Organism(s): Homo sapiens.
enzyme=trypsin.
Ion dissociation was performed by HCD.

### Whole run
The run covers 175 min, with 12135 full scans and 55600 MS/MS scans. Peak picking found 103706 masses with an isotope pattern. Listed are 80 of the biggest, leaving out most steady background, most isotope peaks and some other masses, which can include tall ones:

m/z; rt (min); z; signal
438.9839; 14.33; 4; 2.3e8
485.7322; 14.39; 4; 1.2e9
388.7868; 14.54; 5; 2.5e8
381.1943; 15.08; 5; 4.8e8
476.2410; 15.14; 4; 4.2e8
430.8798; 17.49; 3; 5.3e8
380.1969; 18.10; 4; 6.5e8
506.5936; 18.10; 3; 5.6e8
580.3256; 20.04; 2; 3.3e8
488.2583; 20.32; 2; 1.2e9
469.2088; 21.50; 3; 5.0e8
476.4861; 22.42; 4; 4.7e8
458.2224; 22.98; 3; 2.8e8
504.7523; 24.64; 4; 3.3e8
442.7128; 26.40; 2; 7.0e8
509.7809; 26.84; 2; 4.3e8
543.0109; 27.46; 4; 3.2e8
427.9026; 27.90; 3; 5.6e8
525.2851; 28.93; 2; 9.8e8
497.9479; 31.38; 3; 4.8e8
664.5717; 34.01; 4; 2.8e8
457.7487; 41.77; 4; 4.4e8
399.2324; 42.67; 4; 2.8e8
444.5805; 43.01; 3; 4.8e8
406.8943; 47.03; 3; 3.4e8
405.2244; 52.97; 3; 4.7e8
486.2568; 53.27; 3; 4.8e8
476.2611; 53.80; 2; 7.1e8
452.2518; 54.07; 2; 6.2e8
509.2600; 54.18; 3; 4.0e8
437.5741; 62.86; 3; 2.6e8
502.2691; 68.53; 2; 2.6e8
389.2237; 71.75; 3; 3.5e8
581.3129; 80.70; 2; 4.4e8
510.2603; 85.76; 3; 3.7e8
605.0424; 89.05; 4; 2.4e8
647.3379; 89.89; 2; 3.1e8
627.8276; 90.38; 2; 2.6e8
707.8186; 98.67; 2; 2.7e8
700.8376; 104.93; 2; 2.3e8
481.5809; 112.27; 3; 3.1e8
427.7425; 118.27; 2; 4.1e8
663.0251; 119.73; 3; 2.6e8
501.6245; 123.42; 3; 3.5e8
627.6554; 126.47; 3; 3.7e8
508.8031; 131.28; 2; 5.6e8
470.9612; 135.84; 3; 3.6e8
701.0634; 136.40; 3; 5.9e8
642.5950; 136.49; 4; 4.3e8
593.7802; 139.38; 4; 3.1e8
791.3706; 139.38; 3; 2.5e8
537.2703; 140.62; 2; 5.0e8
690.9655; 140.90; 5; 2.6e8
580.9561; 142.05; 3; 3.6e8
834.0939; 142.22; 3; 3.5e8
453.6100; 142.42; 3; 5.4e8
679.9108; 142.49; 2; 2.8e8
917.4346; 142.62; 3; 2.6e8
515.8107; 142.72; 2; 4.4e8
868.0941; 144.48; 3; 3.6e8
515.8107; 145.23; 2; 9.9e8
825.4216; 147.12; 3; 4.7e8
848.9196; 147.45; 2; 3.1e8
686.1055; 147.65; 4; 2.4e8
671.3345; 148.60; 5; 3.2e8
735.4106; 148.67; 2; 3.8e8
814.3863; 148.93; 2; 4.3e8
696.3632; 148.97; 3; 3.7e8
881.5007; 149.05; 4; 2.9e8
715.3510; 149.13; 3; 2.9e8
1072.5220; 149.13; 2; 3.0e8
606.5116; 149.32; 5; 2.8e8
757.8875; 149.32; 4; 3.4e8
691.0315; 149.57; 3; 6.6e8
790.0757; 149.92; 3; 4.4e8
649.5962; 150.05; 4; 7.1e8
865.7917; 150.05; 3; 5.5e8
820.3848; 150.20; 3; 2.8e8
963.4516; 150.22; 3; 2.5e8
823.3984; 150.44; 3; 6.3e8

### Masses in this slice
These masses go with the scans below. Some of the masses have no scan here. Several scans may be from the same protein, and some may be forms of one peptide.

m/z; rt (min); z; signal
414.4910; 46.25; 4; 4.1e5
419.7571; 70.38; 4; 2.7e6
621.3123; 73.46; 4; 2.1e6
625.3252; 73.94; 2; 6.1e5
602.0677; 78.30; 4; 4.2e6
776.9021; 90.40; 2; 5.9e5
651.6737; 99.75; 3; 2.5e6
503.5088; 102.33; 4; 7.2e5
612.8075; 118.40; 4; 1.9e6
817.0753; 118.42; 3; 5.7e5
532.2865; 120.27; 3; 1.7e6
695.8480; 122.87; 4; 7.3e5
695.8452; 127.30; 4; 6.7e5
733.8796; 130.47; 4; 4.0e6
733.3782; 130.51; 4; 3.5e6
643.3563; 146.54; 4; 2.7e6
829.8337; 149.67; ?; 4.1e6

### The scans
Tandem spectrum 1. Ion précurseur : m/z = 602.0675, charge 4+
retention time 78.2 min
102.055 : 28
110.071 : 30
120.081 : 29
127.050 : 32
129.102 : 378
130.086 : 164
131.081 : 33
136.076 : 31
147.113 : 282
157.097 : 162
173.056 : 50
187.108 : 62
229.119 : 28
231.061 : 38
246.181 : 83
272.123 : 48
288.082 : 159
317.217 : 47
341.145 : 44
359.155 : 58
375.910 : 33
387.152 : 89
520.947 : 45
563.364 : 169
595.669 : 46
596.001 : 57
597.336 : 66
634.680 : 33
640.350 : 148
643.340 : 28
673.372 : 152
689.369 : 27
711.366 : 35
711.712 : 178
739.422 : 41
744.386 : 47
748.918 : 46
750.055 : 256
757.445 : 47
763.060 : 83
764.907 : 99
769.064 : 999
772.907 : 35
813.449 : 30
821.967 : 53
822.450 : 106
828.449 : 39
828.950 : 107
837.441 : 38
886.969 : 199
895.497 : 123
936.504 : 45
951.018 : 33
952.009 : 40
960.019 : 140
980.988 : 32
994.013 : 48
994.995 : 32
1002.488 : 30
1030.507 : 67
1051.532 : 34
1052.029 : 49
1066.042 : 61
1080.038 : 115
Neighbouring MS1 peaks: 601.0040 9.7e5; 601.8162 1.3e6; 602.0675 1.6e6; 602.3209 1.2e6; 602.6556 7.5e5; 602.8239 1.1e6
Leading candidate: VGDDVEFEVSSDRRTGKPIAVK via the M+1 peak, 99%
Ions assigned: y1 147.113, y2 246.181, y3 317.217, y10^2+ 563.364, y10^3+ 375.910, y14^2+ 757.445, y15^2+ 821.967, y16^2+ 895.497, y16^3+ 597.336, y17^2+ 960.019, y17^3+ 640.350, y18^3+ 673.372, y19^3+ 711.712, y20^3+ 750.055, y21^3+ 769.064, b2 157.097, b3 272.123, b4 387.152, b20^2+ 1080.038, y1-NH3 130.086, y15-NH3^2+ 813.449, y17-H2O^2+ 951.018, a2 129.102, a4 359.155, int(GD) 173.056, int(VS) 187.108, int(VE) 229.119, int(DD) 231.061, int(GDD) 288.082, imm(E) 102.055, imm(F) 120.081

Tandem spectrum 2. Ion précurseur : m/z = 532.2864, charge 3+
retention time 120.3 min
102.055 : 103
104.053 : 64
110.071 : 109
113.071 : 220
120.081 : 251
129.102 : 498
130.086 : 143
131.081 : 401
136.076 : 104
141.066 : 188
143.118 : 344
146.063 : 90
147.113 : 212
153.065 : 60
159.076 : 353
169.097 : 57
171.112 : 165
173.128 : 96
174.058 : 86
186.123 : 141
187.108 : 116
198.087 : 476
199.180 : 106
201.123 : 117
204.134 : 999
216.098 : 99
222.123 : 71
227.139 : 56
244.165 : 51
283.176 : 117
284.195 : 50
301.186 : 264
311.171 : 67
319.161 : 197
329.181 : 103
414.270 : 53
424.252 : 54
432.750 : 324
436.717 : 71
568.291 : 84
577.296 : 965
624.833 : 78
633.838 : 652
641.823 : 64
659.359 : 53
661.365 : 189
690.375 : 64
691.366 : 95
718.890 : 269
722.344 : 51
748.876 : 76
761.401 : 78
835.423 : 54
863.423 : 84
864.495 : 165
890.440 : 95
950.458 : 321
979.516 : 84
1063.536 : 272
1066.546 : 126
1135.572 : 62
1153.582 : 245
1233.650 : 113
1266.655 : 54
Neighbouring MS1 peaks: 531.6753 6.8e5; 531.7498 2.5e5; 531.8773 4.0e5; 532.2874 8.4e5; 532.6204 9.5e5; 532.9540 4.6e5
Leading candidate: LSQLSSHDPLWRR, 80% or LSQLSSDHPLWRR, 10%
These differ by one swap of neighbours.
Ions assigned, taking the likeliest candidate: y7 979.516, y8 1066.546, y9 1153.582, y9^2+ 577.296, y10 1266.655, y10^2+ 633.838, b2 201.123, b3 329.181, y9-H2O 1135.572, y9-H2O^2+ 568.291, y10-H2O^2+ 624.833, b3-H2O 311.171, b4-H2O 424.252, a2 173.128, a3 301.186, imm(H) 110.071

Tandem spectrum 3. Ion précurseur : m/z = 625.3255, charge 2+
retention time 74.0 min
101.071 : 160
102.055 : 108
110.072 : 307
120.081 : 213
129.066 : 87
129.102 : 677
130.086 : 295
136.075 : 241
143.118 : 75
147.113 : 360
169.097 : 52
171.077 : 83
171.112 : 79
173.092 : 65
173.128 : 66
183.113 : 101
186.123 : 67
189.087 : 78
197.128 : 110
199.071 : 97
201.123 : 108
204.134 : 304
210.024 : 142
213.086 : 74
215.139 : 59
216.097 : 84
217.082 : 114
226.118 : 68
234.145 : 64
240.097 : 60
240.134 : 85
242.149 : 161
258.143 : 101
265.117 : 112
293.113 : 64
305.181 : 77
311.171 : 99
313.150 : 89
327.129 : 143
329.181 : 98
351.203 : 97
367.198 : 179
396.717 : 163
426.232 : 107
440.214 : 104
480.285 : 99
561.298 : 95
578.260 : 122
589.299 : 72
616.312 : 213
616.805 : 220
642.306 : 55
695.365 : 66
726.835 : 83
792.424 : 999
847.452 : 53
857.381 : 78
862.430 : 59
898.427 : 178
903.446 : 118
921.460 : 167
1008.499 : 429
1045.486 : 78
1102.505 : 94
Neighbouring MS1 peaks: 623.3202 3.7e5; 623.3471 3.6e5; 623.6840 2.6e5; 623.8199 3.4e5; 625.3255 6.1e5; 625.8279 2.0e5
Leading candidate: AGLSEPSQLYGK, 99%
Ions assigned: y1 147.113, y2 204.134, y3 367.198, y4 480.285, y6 695.365, y7 792.424, y7^2+ 396.717, y8 921.460, y9 1008.499, y10^2+ 561.298, b2 129.066, b3 242.149, b4 329.181, b7 642.306, y1-H2O 129.102, y1-NH3 130.086, y2-H2O 186.123, y8-H2O 903.446, b4-H2O 311.171, b5-H2O 440.214, a2 101.071, precursor-H2O^2+ 616.312, precursor-NH3^2+ 616.805, int(GL-CO) 143.118, int(GL) 171.112, int(LS-CO) 173.128, int(LS-H2O) 183.113, int(SE-CO) 189.087, int(SE-H2O) 199.071, int(LS) 201.123, int(SQ) 216.097, int(SE) 217.082, int(GLS-H2O) 240.134, int(GLS) 258.143, int(PSQ) 313.150, int(PSQL) 426.232, int(PSQLY) 589.299, imm(E) 102.055, imm(Y) 136.075

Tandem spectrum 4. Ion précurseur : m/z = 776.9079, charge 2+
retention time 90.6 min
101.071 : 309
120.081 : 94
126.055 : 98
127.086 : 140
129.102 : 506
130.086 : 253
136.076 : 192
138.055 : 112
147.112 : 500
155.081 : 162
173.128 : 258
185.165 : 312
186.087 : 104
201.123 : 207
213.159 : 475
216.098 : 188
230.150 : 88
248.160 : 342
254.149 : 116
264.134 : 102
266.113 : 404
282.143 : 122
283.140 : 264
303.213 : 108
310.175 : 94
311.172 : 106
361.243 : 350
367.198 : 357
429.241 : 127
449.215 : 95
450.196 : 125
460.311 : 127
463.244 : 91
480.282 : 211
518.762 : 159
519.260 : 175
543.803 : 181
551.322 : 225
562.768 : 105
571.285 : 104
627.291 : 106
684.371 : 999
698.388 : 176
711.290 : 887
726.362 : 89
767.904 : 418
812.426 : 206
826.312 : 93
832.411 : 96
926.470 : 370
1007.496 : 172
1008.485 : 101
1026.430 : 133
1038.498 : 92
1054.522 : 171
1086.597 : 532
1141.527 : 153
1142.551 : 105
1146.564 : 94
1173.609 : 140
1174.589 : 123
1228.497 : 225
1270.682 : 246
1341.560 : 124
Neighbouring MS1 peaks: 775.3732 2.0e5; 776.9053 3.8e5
Leading candidate: QGPPSPC(cam)QQLVLTK, 99%
Ions assigned: y1 147.112, y2 248.160, y3 361.243, y4 460.311, y9 1086.597, y9^2+ 543.803, y11 1270.682, y12^2+ 684.371, b2 186.087, b3 283.140, y1-H2O 129.102, y1-NH3 130.086, y2-H2O 230.150, b3-NH3 266.113, b5-H2O 449.215, b5-NH3 450.196, a1 101.071, precursor-H2O^2+ 767.904, int(GP-CO) 127.086, int(GP) 155.081, int(LV-CO) 185.165, int(LV) 213.159, int(PPS-H2O) 264.134, int(PPS) 282.143, int(PC(cam)QQL) 627.291, int(PC(cam)QQLV) 726.362

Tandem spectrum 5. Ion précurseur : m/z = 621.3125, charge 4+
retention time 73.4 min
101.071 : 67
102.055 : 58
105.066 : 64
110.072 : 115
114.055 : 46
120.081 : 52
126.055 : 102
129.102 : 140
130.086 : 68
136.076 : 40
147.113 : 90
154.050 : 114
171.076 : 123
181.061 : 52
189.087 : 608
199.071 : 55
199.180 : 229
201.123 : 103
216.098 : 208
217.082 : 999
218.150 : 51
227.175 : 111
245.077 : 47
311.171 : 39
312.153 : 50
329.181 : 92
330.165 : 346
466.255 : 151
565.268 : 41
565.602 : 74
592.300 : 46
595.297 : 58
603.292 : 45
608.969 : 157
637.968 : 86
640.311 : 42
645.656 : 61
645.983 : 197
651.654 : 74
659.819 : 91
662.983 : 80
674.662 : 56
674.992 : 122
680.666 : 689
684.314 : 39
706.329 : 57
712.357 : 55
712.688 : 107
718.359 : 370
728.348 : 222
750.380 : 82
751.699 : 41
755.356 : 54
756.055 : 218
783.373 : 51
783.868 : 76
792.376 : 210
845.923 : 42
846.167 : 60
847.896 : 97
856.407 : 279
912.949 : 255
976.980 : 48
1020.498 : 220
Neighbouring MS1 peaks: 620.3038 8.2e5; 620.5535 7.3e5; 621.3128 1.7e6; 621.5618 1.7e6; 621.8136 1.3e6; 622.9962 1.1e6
Leading candidate: SELLSQLQQHEEESRAQRDAK, 99%
Ions assigned: y1 147.113, y2 218.150, y8^2+ 466.255, y8^3+ 311.171, y10^2+ 595.297, y11^2+ 659.819, y12^2+ 728.348, y13^2+ 792.376, y14^2+ 856.407, y15^2+ 912.949, y15^3+ 608.969, y16^2+ 976.980, y16^3+ 651.654, y17^2+ 1020.498, y17^3+ 680.666, y18^3+ 718.359, y19^3+ 756.055, b2 217.082, b3 330.165, y1-H2O 129.102, y1-NH3 130.086, y2-NH3 201.123, y13-H2O^2+ 783.373, y13-NH3^2+ 783.868, y14-NH3^2+ 847.896, b2-H2O 199.071, b3-H2O 312.153, a2 189.087, int(LL-CO) 199.180, int(SQ) 216.098, int(LL) 227.175, int(LSQ) 329.181, imm(Q) 101.071, imm(E) 102.055, imm(H) 110.072

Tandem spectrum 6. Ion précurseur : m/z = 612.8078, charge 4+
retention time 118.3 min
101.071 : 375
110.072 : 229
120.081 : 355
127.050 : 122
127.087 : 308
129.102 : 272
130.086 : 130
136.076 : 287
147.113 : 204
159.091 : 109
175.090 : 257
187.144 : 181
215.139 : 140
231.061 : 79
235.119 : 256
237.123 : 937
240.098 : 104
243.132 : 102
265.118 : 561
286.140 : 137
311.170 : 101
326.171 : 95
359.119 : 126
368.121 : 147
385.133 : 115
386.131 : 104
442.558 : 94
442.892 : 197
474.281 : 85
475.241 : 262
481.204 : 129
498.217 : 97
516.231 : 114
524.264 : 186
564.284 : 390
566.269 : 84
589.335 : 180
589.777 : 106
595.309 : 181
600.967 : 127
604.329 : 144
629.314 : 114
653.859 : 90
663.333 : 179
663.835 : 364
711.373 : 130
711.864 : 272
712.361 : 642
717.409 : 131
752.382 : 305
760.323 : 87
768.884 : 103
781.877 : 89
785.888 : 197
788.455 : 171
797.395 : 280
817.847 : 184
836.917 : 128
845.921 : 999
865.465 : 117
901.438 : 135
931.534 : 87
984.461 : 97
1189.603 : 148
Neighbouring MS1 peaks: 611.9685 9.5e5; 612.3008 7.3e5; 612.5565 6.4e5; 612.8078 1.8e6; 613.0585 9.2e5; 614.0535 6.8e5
Leading candidate: GDLETLQPGDDVEFTIKDRNGK via the M+1 peak, 99%
Ions assigned: y1 147.113, y4 474.281, y6 717.409, y8 931.534, y10^2+ 604.329, y11^2+ 653.859, y12^2+ 711.373, y13^2+ 768.884, y14^2+ 797.395, y15^2+ 845.921, y15^3+ 564.284, b3 286.140, b5 516.231, b6 629.314, y1-H2O 129.102, y1-NH3 130.086, y15-H2O^2+ 836.917, y16-NH3^2+ 901.438, b5-H2O 498.217, int(PGDD) 385.133, imm(Q) 101.071, imm(F) 120.081

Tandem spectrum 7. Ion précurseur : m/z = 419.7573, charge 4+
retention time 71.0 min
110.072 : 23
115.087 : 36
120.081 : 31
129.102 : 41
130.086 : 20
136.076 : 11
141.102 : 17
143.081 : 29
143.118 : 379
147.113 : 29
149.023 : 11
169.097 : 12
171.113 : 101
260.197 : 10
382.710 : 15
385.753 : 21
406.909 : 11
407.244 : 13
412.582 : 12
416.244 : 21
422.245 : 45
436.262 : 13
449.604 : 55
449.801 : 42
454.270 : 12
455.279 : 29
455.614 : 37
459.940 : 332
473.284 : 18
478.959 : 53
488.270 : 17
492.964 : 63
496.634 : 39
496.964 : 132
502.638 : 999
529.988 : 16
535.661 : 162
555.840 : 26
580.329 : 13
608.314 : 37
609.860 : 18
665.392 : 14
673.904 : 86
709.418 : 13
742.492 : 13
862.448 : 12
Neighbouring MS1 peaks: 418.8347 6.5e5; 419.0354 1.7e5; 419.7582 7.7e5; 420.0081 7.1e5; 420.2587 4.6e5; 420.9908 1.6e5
Leading candidate: AVAAPRPDRLVNRLK, 99%
Ions assigned: y1 147.113, y2 260.197, y6 742.492, y7^2+ 449.801, y9^2+ 555.840, y11^3+ 455.279, y12^3+ 478.959, y13^3+ 502.638, y14^3+ 535.661, b2 171.113, y1-H2O 129.102, y1-NH3 130.086, y11-NH3^2+ 673.904, y12-NH3^2+ 709.418, a2 143.118, int(AA-CO) 115.087, int(AP-CO) 141.102, int(AA) 143.081, int(AP) 169.097, y11^3+ 13C 455.614

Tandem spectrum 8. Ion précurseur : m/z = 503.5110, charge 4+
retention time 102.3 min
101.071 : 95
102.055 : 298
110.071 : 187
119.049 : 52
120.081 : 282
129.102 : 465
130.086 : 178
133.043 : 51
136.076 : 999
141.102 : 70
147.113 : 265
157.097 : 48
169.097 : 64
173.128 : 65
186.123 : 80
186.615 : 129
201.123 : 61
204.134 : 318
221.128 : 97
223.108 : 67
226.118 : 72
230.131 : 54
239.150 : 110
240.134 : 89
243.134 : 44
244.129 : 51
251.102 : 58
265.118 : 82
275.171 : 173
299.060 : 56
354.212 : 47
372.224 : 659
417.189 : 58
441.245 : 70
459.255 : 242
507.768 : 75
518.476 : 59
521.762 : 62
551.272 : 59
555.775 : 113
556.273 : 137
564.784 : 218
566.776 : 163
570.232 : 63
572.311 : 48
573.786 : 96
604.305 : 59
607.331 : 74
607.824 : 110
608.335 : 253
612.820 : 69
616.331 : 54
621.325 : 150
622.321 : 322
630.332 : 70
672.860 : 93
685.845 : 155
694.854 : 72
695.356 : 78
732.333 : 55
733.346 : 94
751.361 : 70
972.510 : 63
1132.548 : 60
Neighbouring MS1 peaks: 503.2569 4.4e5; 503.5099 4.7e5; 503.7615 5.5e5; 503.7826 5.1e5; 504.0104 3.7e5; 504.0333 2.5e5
Leading candidate: QKC(cam)PERFLSLEYSPAGK via the M+1 peak, 99%
Ions assigned: y1 147.113, y2 204.134, y3 275.171, y4 372.224, y4^2+ 186.615, y5 459.255, y5^2+ 230.131, y6 622.321, y7 751.361, b3 417.189, b9^2+ 573.786, b10^2+ 630.332, b11^2+ 694.854, y1-H2O 129.102, y1-NH3 130.086, y2-H2O 186.123, y4-H2O 354.212, y5-H2O 441.245, y5-H2O^2+ 221.128, y6-H2O 604.305, y7-H2O 733.346, b2-H2O 239.150, b2-NH3 240.134, b2-H2O^2+ 120.081, b8-NH3^2+ 521.762, b9-H2O^2+ 564.784, b10-H2O^2+ 621.325, b11-H2O^2+ 685.845, a1 101.071, int(PA-CO) 141.102, int(PA) 169.097, int(LS-CO) 173.128, int(LS) 201.123, int(YS-CO) 223.108, int(PAG) 226.118, int(LE) 243.134, int(YS) 251.102, imm(E) 102.055, imm(C(cam)) 133.043, imm(Y) 136.076, b11^2+ 13C 695.356

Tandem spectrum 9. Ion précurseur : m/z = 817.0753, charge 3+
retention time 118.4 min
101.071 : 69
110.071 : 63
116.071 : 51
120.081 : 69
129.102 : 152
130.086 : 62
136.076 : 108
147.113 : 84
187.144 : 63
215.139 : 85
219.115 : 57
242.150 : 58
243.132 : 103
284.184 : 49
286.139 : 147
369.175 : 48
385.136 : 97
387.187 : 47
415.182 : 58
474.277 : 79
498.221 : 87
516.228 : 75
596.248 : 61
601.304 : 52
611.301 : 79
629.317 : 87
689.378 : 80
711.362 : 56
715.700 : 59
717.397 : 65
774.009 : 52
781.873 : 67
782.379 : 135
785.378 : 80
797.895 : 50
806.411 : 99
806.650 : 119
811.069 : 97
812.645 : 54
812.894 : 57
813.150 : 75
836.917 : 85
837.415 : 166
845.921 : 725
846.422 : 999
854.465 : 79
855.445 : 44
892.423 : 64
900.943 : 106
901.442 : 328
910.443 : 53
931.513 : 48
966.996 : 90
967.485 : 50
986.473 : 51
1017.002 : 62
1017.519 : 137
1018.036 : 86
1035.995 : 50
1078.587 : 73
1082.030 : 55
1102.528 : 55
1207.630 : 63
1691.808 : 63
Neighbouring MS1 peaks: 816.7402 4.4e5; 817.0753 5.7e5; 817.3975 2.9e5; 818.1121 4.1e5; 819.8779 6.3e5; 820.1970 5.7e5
Leading candidate: GDLETLQ(deam)PGDDVEFTIKDRNGK via the M+1 peak, 60% or GDLETLQPGDDVEFTIKDRNGK via the M+2 peak, 30%
A deamidated peptide is hard to tell from a heavier isotope of the unmodified one.
Ions assigned, taking the likeliest candidate: y1 147.113, y4 474.277, y6 717.397, y10 1207.630, y15^2+ 845.921, y16^2+ 910.443, y18^2+ 1017.519, y19^2+ 1082.030, b3 286.139, b4 415.182, b5 516.228, b6 629.317, y1-H2O 129.102, y1-NH3 130.086, y15-H2O^2+ 836.917, y16-H2O^2+ 901.442, b5-H2O 498.221, b6-H2O 611.301, a4 387.187, int(TL-CO) 187.144, int(TL) 215.139, int(LE) 243.132, int(PGDD) 385.136, imm(F) 120.081, y15-H2O^2+ 13C 837.415, y15^2+ 13C 846.422

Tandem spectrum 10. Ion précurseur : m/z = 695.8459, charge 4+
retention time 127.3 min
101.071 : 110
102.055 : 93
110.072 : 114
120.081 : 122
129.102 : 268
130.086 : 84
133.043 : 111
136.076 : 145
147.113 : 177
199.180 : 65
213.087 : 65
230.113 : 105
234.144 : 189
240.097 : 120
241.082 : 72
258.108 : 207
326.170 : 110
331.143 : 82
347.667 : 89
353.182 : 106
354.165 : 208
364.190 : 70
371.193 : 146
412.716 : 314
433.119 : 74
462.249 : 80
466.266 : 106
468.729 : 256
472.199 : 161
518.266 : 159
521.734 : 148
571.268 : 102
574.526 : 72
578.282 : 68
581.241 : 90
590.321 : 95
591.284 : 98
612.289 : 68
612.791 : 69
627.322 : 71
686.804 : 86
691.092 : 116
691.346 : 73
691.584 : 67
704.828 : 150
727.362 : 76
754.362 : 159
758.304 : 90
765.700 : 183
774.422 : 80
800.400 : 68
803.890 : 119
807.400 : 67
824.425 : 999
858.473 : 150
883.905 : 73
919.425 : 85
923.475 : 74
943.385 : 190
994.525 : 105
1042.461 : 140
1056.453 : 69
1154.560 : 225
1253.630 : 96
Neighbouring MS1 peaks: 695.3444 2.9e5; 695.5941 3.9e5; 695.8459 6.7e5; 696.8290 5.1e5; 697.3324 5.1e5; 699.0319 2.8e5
Leading candidate: QEILPEERMN(deam)GQVVC(cam)AVPHNLESK via the M+2 peak, 85%
Ions assigned: y1 147.113, y2 234.144, y6^2+ 364.190, y7 824.425, y7^2+ 412.716, y8^2+ 462.249, y9 994.525, y10 1154.560, y11 1253.630, y11^2+ 627.322, y20^3+ 765.700, b2 258.108, b3 371.193, y1-H2O 129.102, y1-NH3 130.086, y7-NH3 807.400, b2-H2O 240.097, b2-NH3 241.082, b3-H2O 353.182, b3-NH3 354.165, b4-H2O 466.266, b10-H2O^2+ 612.289, b12-H2O^2+ 704.828, b13-H2O^2+ 754.362, b14-H2O^2+ 803.890, b15-H2O^2+ 883.905, b16-H2O^2+ 919.425, a1 101.071, a2 230.113, precursor-NH3^4+ 691.092, int(VC(cam)A) 331.143, int(PHNLE) 591.284, imm(E) 102.055, imm(H) 110.072, imm(C(cam)) 133.043, b10-H2O^2+ 13C 612.791, precursor-NH3^4+ 13C 691.346

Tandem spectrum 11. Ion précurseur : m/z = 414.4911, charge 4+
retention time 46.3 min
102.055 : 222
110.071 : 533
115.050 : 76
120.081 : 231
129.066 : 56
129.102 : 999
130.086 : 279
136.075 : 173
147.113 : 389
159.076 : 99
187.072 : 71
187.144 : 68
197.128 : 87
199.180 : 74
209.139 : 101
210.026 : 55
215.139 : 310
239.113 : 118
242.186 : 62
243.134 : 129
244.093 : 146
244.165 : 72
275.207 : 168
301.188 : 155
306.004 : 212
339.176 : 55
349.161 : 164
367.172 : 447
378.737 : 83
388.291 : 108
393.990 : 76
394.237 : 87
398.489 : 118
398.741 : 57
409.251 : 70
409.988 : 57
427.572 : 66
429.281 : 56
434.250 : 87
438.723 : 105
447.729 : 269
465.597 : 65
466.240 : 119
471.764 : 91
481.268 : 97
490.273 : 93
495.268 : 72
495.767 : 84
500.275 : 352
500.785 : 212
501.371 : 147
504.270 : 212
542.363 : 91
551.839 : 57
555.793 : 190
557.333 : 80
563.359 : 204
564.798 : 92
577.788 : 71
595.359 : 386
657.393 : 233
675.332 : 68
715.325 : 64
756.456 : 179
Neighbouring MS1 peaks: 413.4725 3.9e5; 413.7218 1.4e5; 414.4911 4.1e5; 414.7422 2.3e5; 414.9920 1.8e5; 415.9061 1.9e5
Leading candidate: HTGAVSARNIM(ox)LLKK, 99%
Ions assigned: y1 147.113, y2 275.207, y3 388.291, y4 501.371, y9^2+ 551.839, y10^2+ 595.359, b2 239.113, b4 367.172, b5 466.240, b9^2+ 447.729, b10^2+ 504.270, b11^2+ 577.788, y1-H2O 129.102, y1-NH3 130.086, y10-CH4SO^2+ 563.359, b4-H2O 349.161, b9-H2O^2+ 438.723, b10-H2O^2+ 495.268, a4 339.176, precursor-CH4SO^4+ 398.489, precursor-H2O^4+ 409.988, imm(H) 110.071, precursor-CH4SO^4+ 13C 398.741, b10-H2O^2+ 13C 495.767
Probable second peptide in the scan: LEGGEVDLKGPK, charge 3, m/z 414.56; its peaks: b2 243.134, y2 244.165, y3 301.188, y4 429.281, y5 542.363, y6 657.393, y7 756.456

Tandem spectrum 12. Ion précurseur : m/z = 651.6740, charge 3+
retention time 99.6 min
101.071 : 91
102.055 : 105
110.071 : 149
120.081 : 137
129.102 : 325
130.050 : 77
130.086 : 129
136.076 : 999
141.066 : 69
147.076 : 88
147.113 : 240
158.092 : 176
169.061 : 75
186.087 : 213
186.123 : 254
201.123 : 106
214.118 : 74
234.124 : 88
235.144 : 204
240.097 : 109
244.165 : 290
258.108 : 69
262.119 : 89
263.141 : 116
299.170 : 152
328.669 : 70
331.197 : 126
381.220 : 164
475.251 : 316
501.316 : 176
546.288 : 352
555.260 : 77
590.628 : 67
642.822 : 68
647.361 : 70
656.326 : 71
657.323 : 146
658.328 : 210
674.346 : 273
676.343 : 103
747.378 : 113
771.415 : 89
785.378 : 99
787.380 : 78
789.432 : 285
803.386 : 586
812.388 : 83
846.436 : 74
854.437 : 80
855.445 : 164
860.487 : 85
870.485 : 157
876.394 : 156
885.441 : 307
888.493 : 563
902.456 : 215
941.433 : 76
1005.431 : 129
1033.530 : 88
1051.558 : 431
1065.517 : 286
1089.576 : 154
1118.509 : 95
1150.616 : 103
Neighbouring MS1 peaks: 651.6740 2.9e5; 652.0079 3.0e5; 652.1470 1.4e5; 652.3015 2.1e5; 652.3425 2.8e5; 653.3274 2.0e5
Leading candidate: EYVRQLVYVEQAGSSPK, 99%
Ions assigned: y1 147.113, y2 244.165, y3 331.197, y5 475.251, y6 546.288, y7 674.346, y8 803.386, y9 902.456, y10 1065.517, b5 676.343, b6 789.432, b7 888.493, b8 1051.558, b9 1150.616, y1-H2O 129.102, y1-NH3 130.086, y7-NH3 657.323, y7-H2O^2+ 328.669, y8-H2O 785.378, b5-H2O 658.328, b6-H2O 771.415, b7-H2O 870.485, a1 102.055, int(YV-CO) 235.144, int(EQ-H2O) 240.097, int(EQ) 258.108, int(YV) 263.141, imm(Q) 101.071, imm(Y) 136.076

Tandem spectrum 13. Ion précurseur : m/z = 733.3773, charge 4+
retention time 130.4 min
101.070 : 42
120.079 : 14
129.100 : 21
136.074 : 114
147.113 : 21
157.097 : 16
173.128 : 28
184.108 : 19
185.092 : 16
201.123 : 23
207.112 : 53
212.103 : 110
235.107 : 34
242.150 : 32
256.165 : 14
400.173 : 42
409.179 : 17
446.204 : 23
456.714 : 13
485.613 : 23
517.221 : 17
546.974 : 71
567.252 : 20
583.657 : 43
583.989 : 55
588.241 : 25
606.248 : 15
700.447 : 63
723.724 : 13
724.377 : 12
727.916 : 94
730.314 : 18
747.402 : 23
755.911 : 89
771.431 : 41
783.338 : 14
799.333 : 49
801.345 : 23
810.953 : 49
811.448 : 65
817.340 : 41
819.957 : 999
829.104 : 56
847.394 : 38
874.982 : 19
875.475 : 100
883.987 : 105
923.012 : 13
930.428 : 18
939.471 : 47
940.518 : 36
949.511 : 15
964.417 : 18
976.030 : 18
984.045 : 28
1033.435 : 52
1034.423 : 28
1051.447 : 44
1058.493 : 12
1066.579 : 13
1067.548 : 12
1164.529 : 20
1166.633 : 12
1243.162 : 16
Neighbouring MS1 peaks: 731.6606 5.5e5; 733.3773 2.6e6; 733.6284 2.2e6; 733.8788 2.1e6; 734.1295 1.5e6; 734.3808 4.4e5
Leading candidate: YAPNPGGGSYSLQPSPC(cam)LLRDQRLGVK, 90%
Ions assigned: y1 147.113, y6 700.447, y12^2+ 727.916, y12^3+ 485.613, y13^2+ 771.431, y14^2+ 819.957, y14^3+ 546.974, y15^2+ 883.987, y17^2+ 984.045, y23^2+ 1243.162, y23^3+ 829.104, b2 235.107, b4 446.204, b9 801.345, b10 964.417, b11 1051.447, b12 1164.529, y1-H2O 129.100, y14-H2O^2+ 810.953, y14-NH3^2+ 811.448, y15-H2O^2+ 874.982, y15-NH3^2+ 875.475, b9-H2O 783.338, b11-H2O 1033.435, b11-NH3 1034.423, a2 207.112, int(GV) 157.097, int(SL-CO) 173.128, int(PN-CO) 184.108, int(PS) 185.092, int(SL) 201.123, int(PN) 212.103, int(LQ) 242.150, imm(Q) 101.070, imm(Y) 136.074

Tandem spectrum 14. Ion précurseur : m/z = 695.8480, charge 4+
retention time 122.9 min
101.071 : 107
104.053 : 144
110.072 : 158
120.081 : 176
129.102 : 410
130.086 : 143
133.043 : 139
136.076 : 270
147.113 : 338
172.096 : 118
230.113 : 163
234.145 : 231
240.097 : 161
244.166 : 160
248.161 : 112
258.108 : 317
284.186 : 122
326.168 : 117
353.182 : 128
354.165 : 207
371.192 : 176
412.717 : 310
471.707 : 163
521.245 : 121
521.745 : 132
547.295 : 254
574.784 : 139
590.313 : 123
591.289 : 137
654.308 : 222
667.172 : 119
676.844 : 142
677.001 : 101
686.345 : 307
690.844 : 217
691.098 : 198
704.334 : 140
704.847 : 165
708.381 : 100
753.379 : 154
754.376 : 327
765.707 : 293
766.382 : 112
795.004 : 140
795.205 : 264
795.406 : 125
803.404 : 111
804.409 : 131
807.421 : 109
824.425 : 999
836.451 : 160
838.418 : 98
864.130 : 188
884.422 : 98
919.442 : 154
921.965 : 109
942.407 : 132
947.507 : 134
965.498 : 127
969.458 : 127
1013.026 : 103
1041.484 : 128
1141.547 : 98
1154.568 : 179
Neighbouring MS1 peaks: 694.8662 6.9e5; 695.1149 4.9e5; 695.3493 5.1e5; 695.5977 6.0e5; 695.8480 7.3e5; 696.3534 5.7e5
Leading candidate: QEILPEERMN(deam)GQVVC(cam)AVPHNLESK via the M+2 peak, 45% or QEILPEERMNGQVVC(cam)AVPHNLESK via the M+3 peak, 40%
A deamidated peptide is hard to tell from a heavier isotope of the unmodified one.
Ions assigned, taking the likeliest candidate: y1 147.113, y2 234.145, y5 590.313, y7 824.425, y7^2+ 412.717, y10 1154.568, y20^3+ 765.707, b2 258.108, b3 371.192, y1-H2O 129.102, y1-NH3 130.086, b2-H2O 240.097, b3-H2O 353.182, b3-NH3 354.165, b17-NH3^2+ 969.458, a1 101.071, a2 230.113, precursor-H2O^4+ 690.844, int(PHNLE) 591.289, imm(M) 104.053, imm(H) 110.072, imm(C(cam)) 133.043, precursor-H2O^4+ 13C 691.098

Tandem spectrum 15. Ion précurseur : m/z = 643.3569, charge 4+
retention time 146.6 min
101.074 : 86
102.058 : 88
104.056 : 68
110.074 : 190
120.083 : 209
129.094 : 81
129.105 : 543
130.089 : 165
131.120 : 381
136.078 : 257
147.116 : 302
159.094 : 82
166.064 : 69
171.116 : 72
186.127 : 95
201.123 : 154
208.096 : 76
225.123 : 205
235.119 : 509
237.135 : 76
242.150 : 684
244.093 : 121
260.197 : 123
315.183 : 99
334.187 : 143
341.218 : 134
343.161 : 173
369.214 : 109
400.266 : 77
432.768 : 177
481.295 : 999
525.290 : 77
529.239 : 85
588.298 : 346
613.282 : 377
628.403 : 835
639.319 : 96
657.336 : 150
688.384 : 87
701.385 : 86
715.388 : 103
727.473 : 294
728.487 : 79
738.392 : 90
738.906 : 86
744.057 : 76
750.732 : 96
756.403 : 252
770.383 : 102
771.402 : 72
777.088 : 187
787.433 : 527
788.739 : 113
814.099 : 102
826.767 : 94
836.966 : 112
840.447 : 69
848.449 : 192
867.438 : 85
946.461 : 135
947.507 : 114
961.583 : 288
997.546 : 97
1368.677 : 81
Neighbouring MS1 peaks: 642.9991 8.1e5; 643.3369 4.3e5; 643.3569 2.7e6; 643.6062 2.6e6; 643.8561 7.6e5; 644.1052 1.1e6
Leading candidate: LQVDQWKVPTGLEDPHVPASLLK, 99%
Ions assigned: y2 260.197, y6 628.403, y7 727.473, y8^2+ 432.768, y9 961.583, y9^2+ 481.295, y13^2+ 688.384, y14^2+ 738.906, y15^2+ 787.433, y15^3+ 525.290, y16^2+ 836.966, y21^3+ 777.088, b2 242.150, b3 341.218, b6 770.383, b8 997.546, b2-NH3 225.123, int(SL) 201.123, int(PH) 235.119, int(HV) 237.135, int(DQ) 244.093, int(WK) 315.183, int(PHV) 334.187, int(QVD) 343.161, int(PTGL) 369.214, int(VDQW) 529.239, int(PTGLED) 613.282, imm(W) 159.094

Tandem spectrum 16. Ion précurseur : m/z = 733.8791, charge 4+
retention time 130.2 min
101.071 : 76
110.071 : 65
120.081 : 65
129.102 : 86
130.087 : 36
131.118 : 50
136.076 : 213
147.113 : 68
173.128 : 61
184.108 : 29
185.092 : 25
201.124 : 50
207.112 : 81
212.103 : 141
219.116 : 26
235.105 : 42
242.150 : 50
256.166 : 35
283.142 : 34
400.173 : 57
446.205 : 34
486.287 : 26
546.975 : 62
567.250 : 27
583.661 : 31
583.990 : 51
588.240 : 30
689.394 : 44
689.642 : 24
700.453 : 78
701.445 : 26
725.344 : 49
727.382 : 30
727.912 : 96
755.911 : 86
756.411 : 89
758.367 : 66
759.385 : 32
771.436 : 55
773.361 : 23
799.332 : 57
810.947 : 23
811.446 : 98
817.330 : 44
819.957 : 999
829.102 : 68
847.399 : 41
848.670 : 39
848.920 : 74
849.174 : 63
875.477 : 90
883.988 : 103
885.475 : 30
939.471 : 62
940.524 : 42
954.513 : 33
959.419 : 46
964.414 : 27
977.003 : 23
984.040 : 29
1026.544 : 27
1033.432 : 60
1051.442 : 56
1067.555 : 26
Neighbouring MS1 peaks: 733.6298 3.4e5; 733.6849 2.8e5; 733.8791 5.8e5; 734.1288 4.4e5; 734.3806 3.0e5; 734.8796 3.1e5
Leading candidate: YAPNPGGGSYSLQPSPC(cam)LLRDQRLGVK via the M+2 peak, 90%
Ions assigned: y1 147.113, y6 700.453, y8^2+ 486.287, y12^2+ 727.912, y13^2+ 771.436, y14^2+ 819.957, y14^3+ 546.975, y15^2+ 883.988, y16^2+ 940.524, y17^2+ 984.040, y23^3+ 829.102, b2 235.105, b4 446.205, b10 964.414, b11 1051.442, y1-H2O 129.102, y1-NH3 130.087, y14-H2O^2+ 810.947, y14-NH3^2+ 811.446, y15-NH3^2+ 875.477, b11-H2O 1033.432, a2 207.112, int(SL-CO) 173.128, int(PN-CO) 184.108, int(PS) 185.092, int(SL) 201.124, int(PN) 212.103, int(LQ) 242.150, int(APN) 283.142, imm(Q) 101.071, imm(Y) 136.076

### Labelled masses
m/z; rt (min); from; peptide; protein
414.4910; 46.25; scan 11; HTGAVSARNIM(ox)LLKK; CSDE1
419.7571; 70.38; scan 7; AVAAPRPDRLVNRLK; CSDE1
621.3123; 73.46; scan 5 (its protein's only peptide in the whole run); SELLSQLQQHEEESRAQRDAK; MRPS31 (rests on one peptide)
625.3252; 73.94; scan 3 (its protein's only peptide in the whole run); AGLSEPSQLYGK; ZNF536 (rests on one peptide)
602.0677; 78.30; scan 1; VGDDVEFEVSSDRRTGKPIAVK via the M+1 peak; CSDE1
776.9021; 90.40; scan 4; QGPPSPC(cam)QQLVLTK; ARHGAP39
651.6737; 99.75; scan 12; EYVRQLVYVEQAGSSPK; ARHGAP39
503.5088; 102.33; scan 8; QKC(cam)PERFLSLEYSPAGK via the M+1 peak; ARHGAP39
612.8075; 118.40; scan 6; GDLETLQPGDDVEFTIKDRNGK via the M+1 peak; CSDE1
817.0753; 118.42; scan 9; GDLETLQ(deam)PGDDVEFTIKDRNGK via the M+1 peak (uncertain); CSDE1
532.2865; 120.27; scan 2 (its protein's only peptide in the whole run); LSQLSSHDPLWRR (uncertain); FBXO3, if the peptide is right (rests on one peptide)
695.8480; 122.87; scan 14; QEILPEERMN(deam)GQVVC(cam)AVPHNLESK via the M+2 peak (uncertain); CSDE1
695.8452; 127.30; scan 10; QEILPEERMN(deam)GQVVC(cam)AVPHNLESK via the M+2 peak; CSDE1
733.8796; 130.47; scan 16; YAPNPGGGSYSLQPSPC(cam)LLRDQRLGVK via the M+2 peak; ARHGAP39
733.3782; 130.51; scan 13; YAPNPGGGSYSLQPSPC(cam)LLRDQRLGVK; ARHGAP39
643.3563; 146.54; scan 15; LQVDQWKVPTGLEDPHVPASLLK; ARHGAP39
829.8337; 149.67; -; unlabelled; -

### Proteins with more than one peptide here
- Scans 1, 6, 7, 9, 10, 11 and 14: 5 peptides of Cold shock domain-containing protein E1 (CSDE1, O75534). These scans cover residues 65-86, 92-115, 167-181, 218-239 and 744-758 of its 798 residues.
- Scans 4, 8, 12, 13, 15 and 16: 5 peptides of Rho GTPase-activating protein 39 (ARHGAP39, Q9C0H5). These scans cover residues 362-409, 418-444 and 945-967 of its 1083 residues.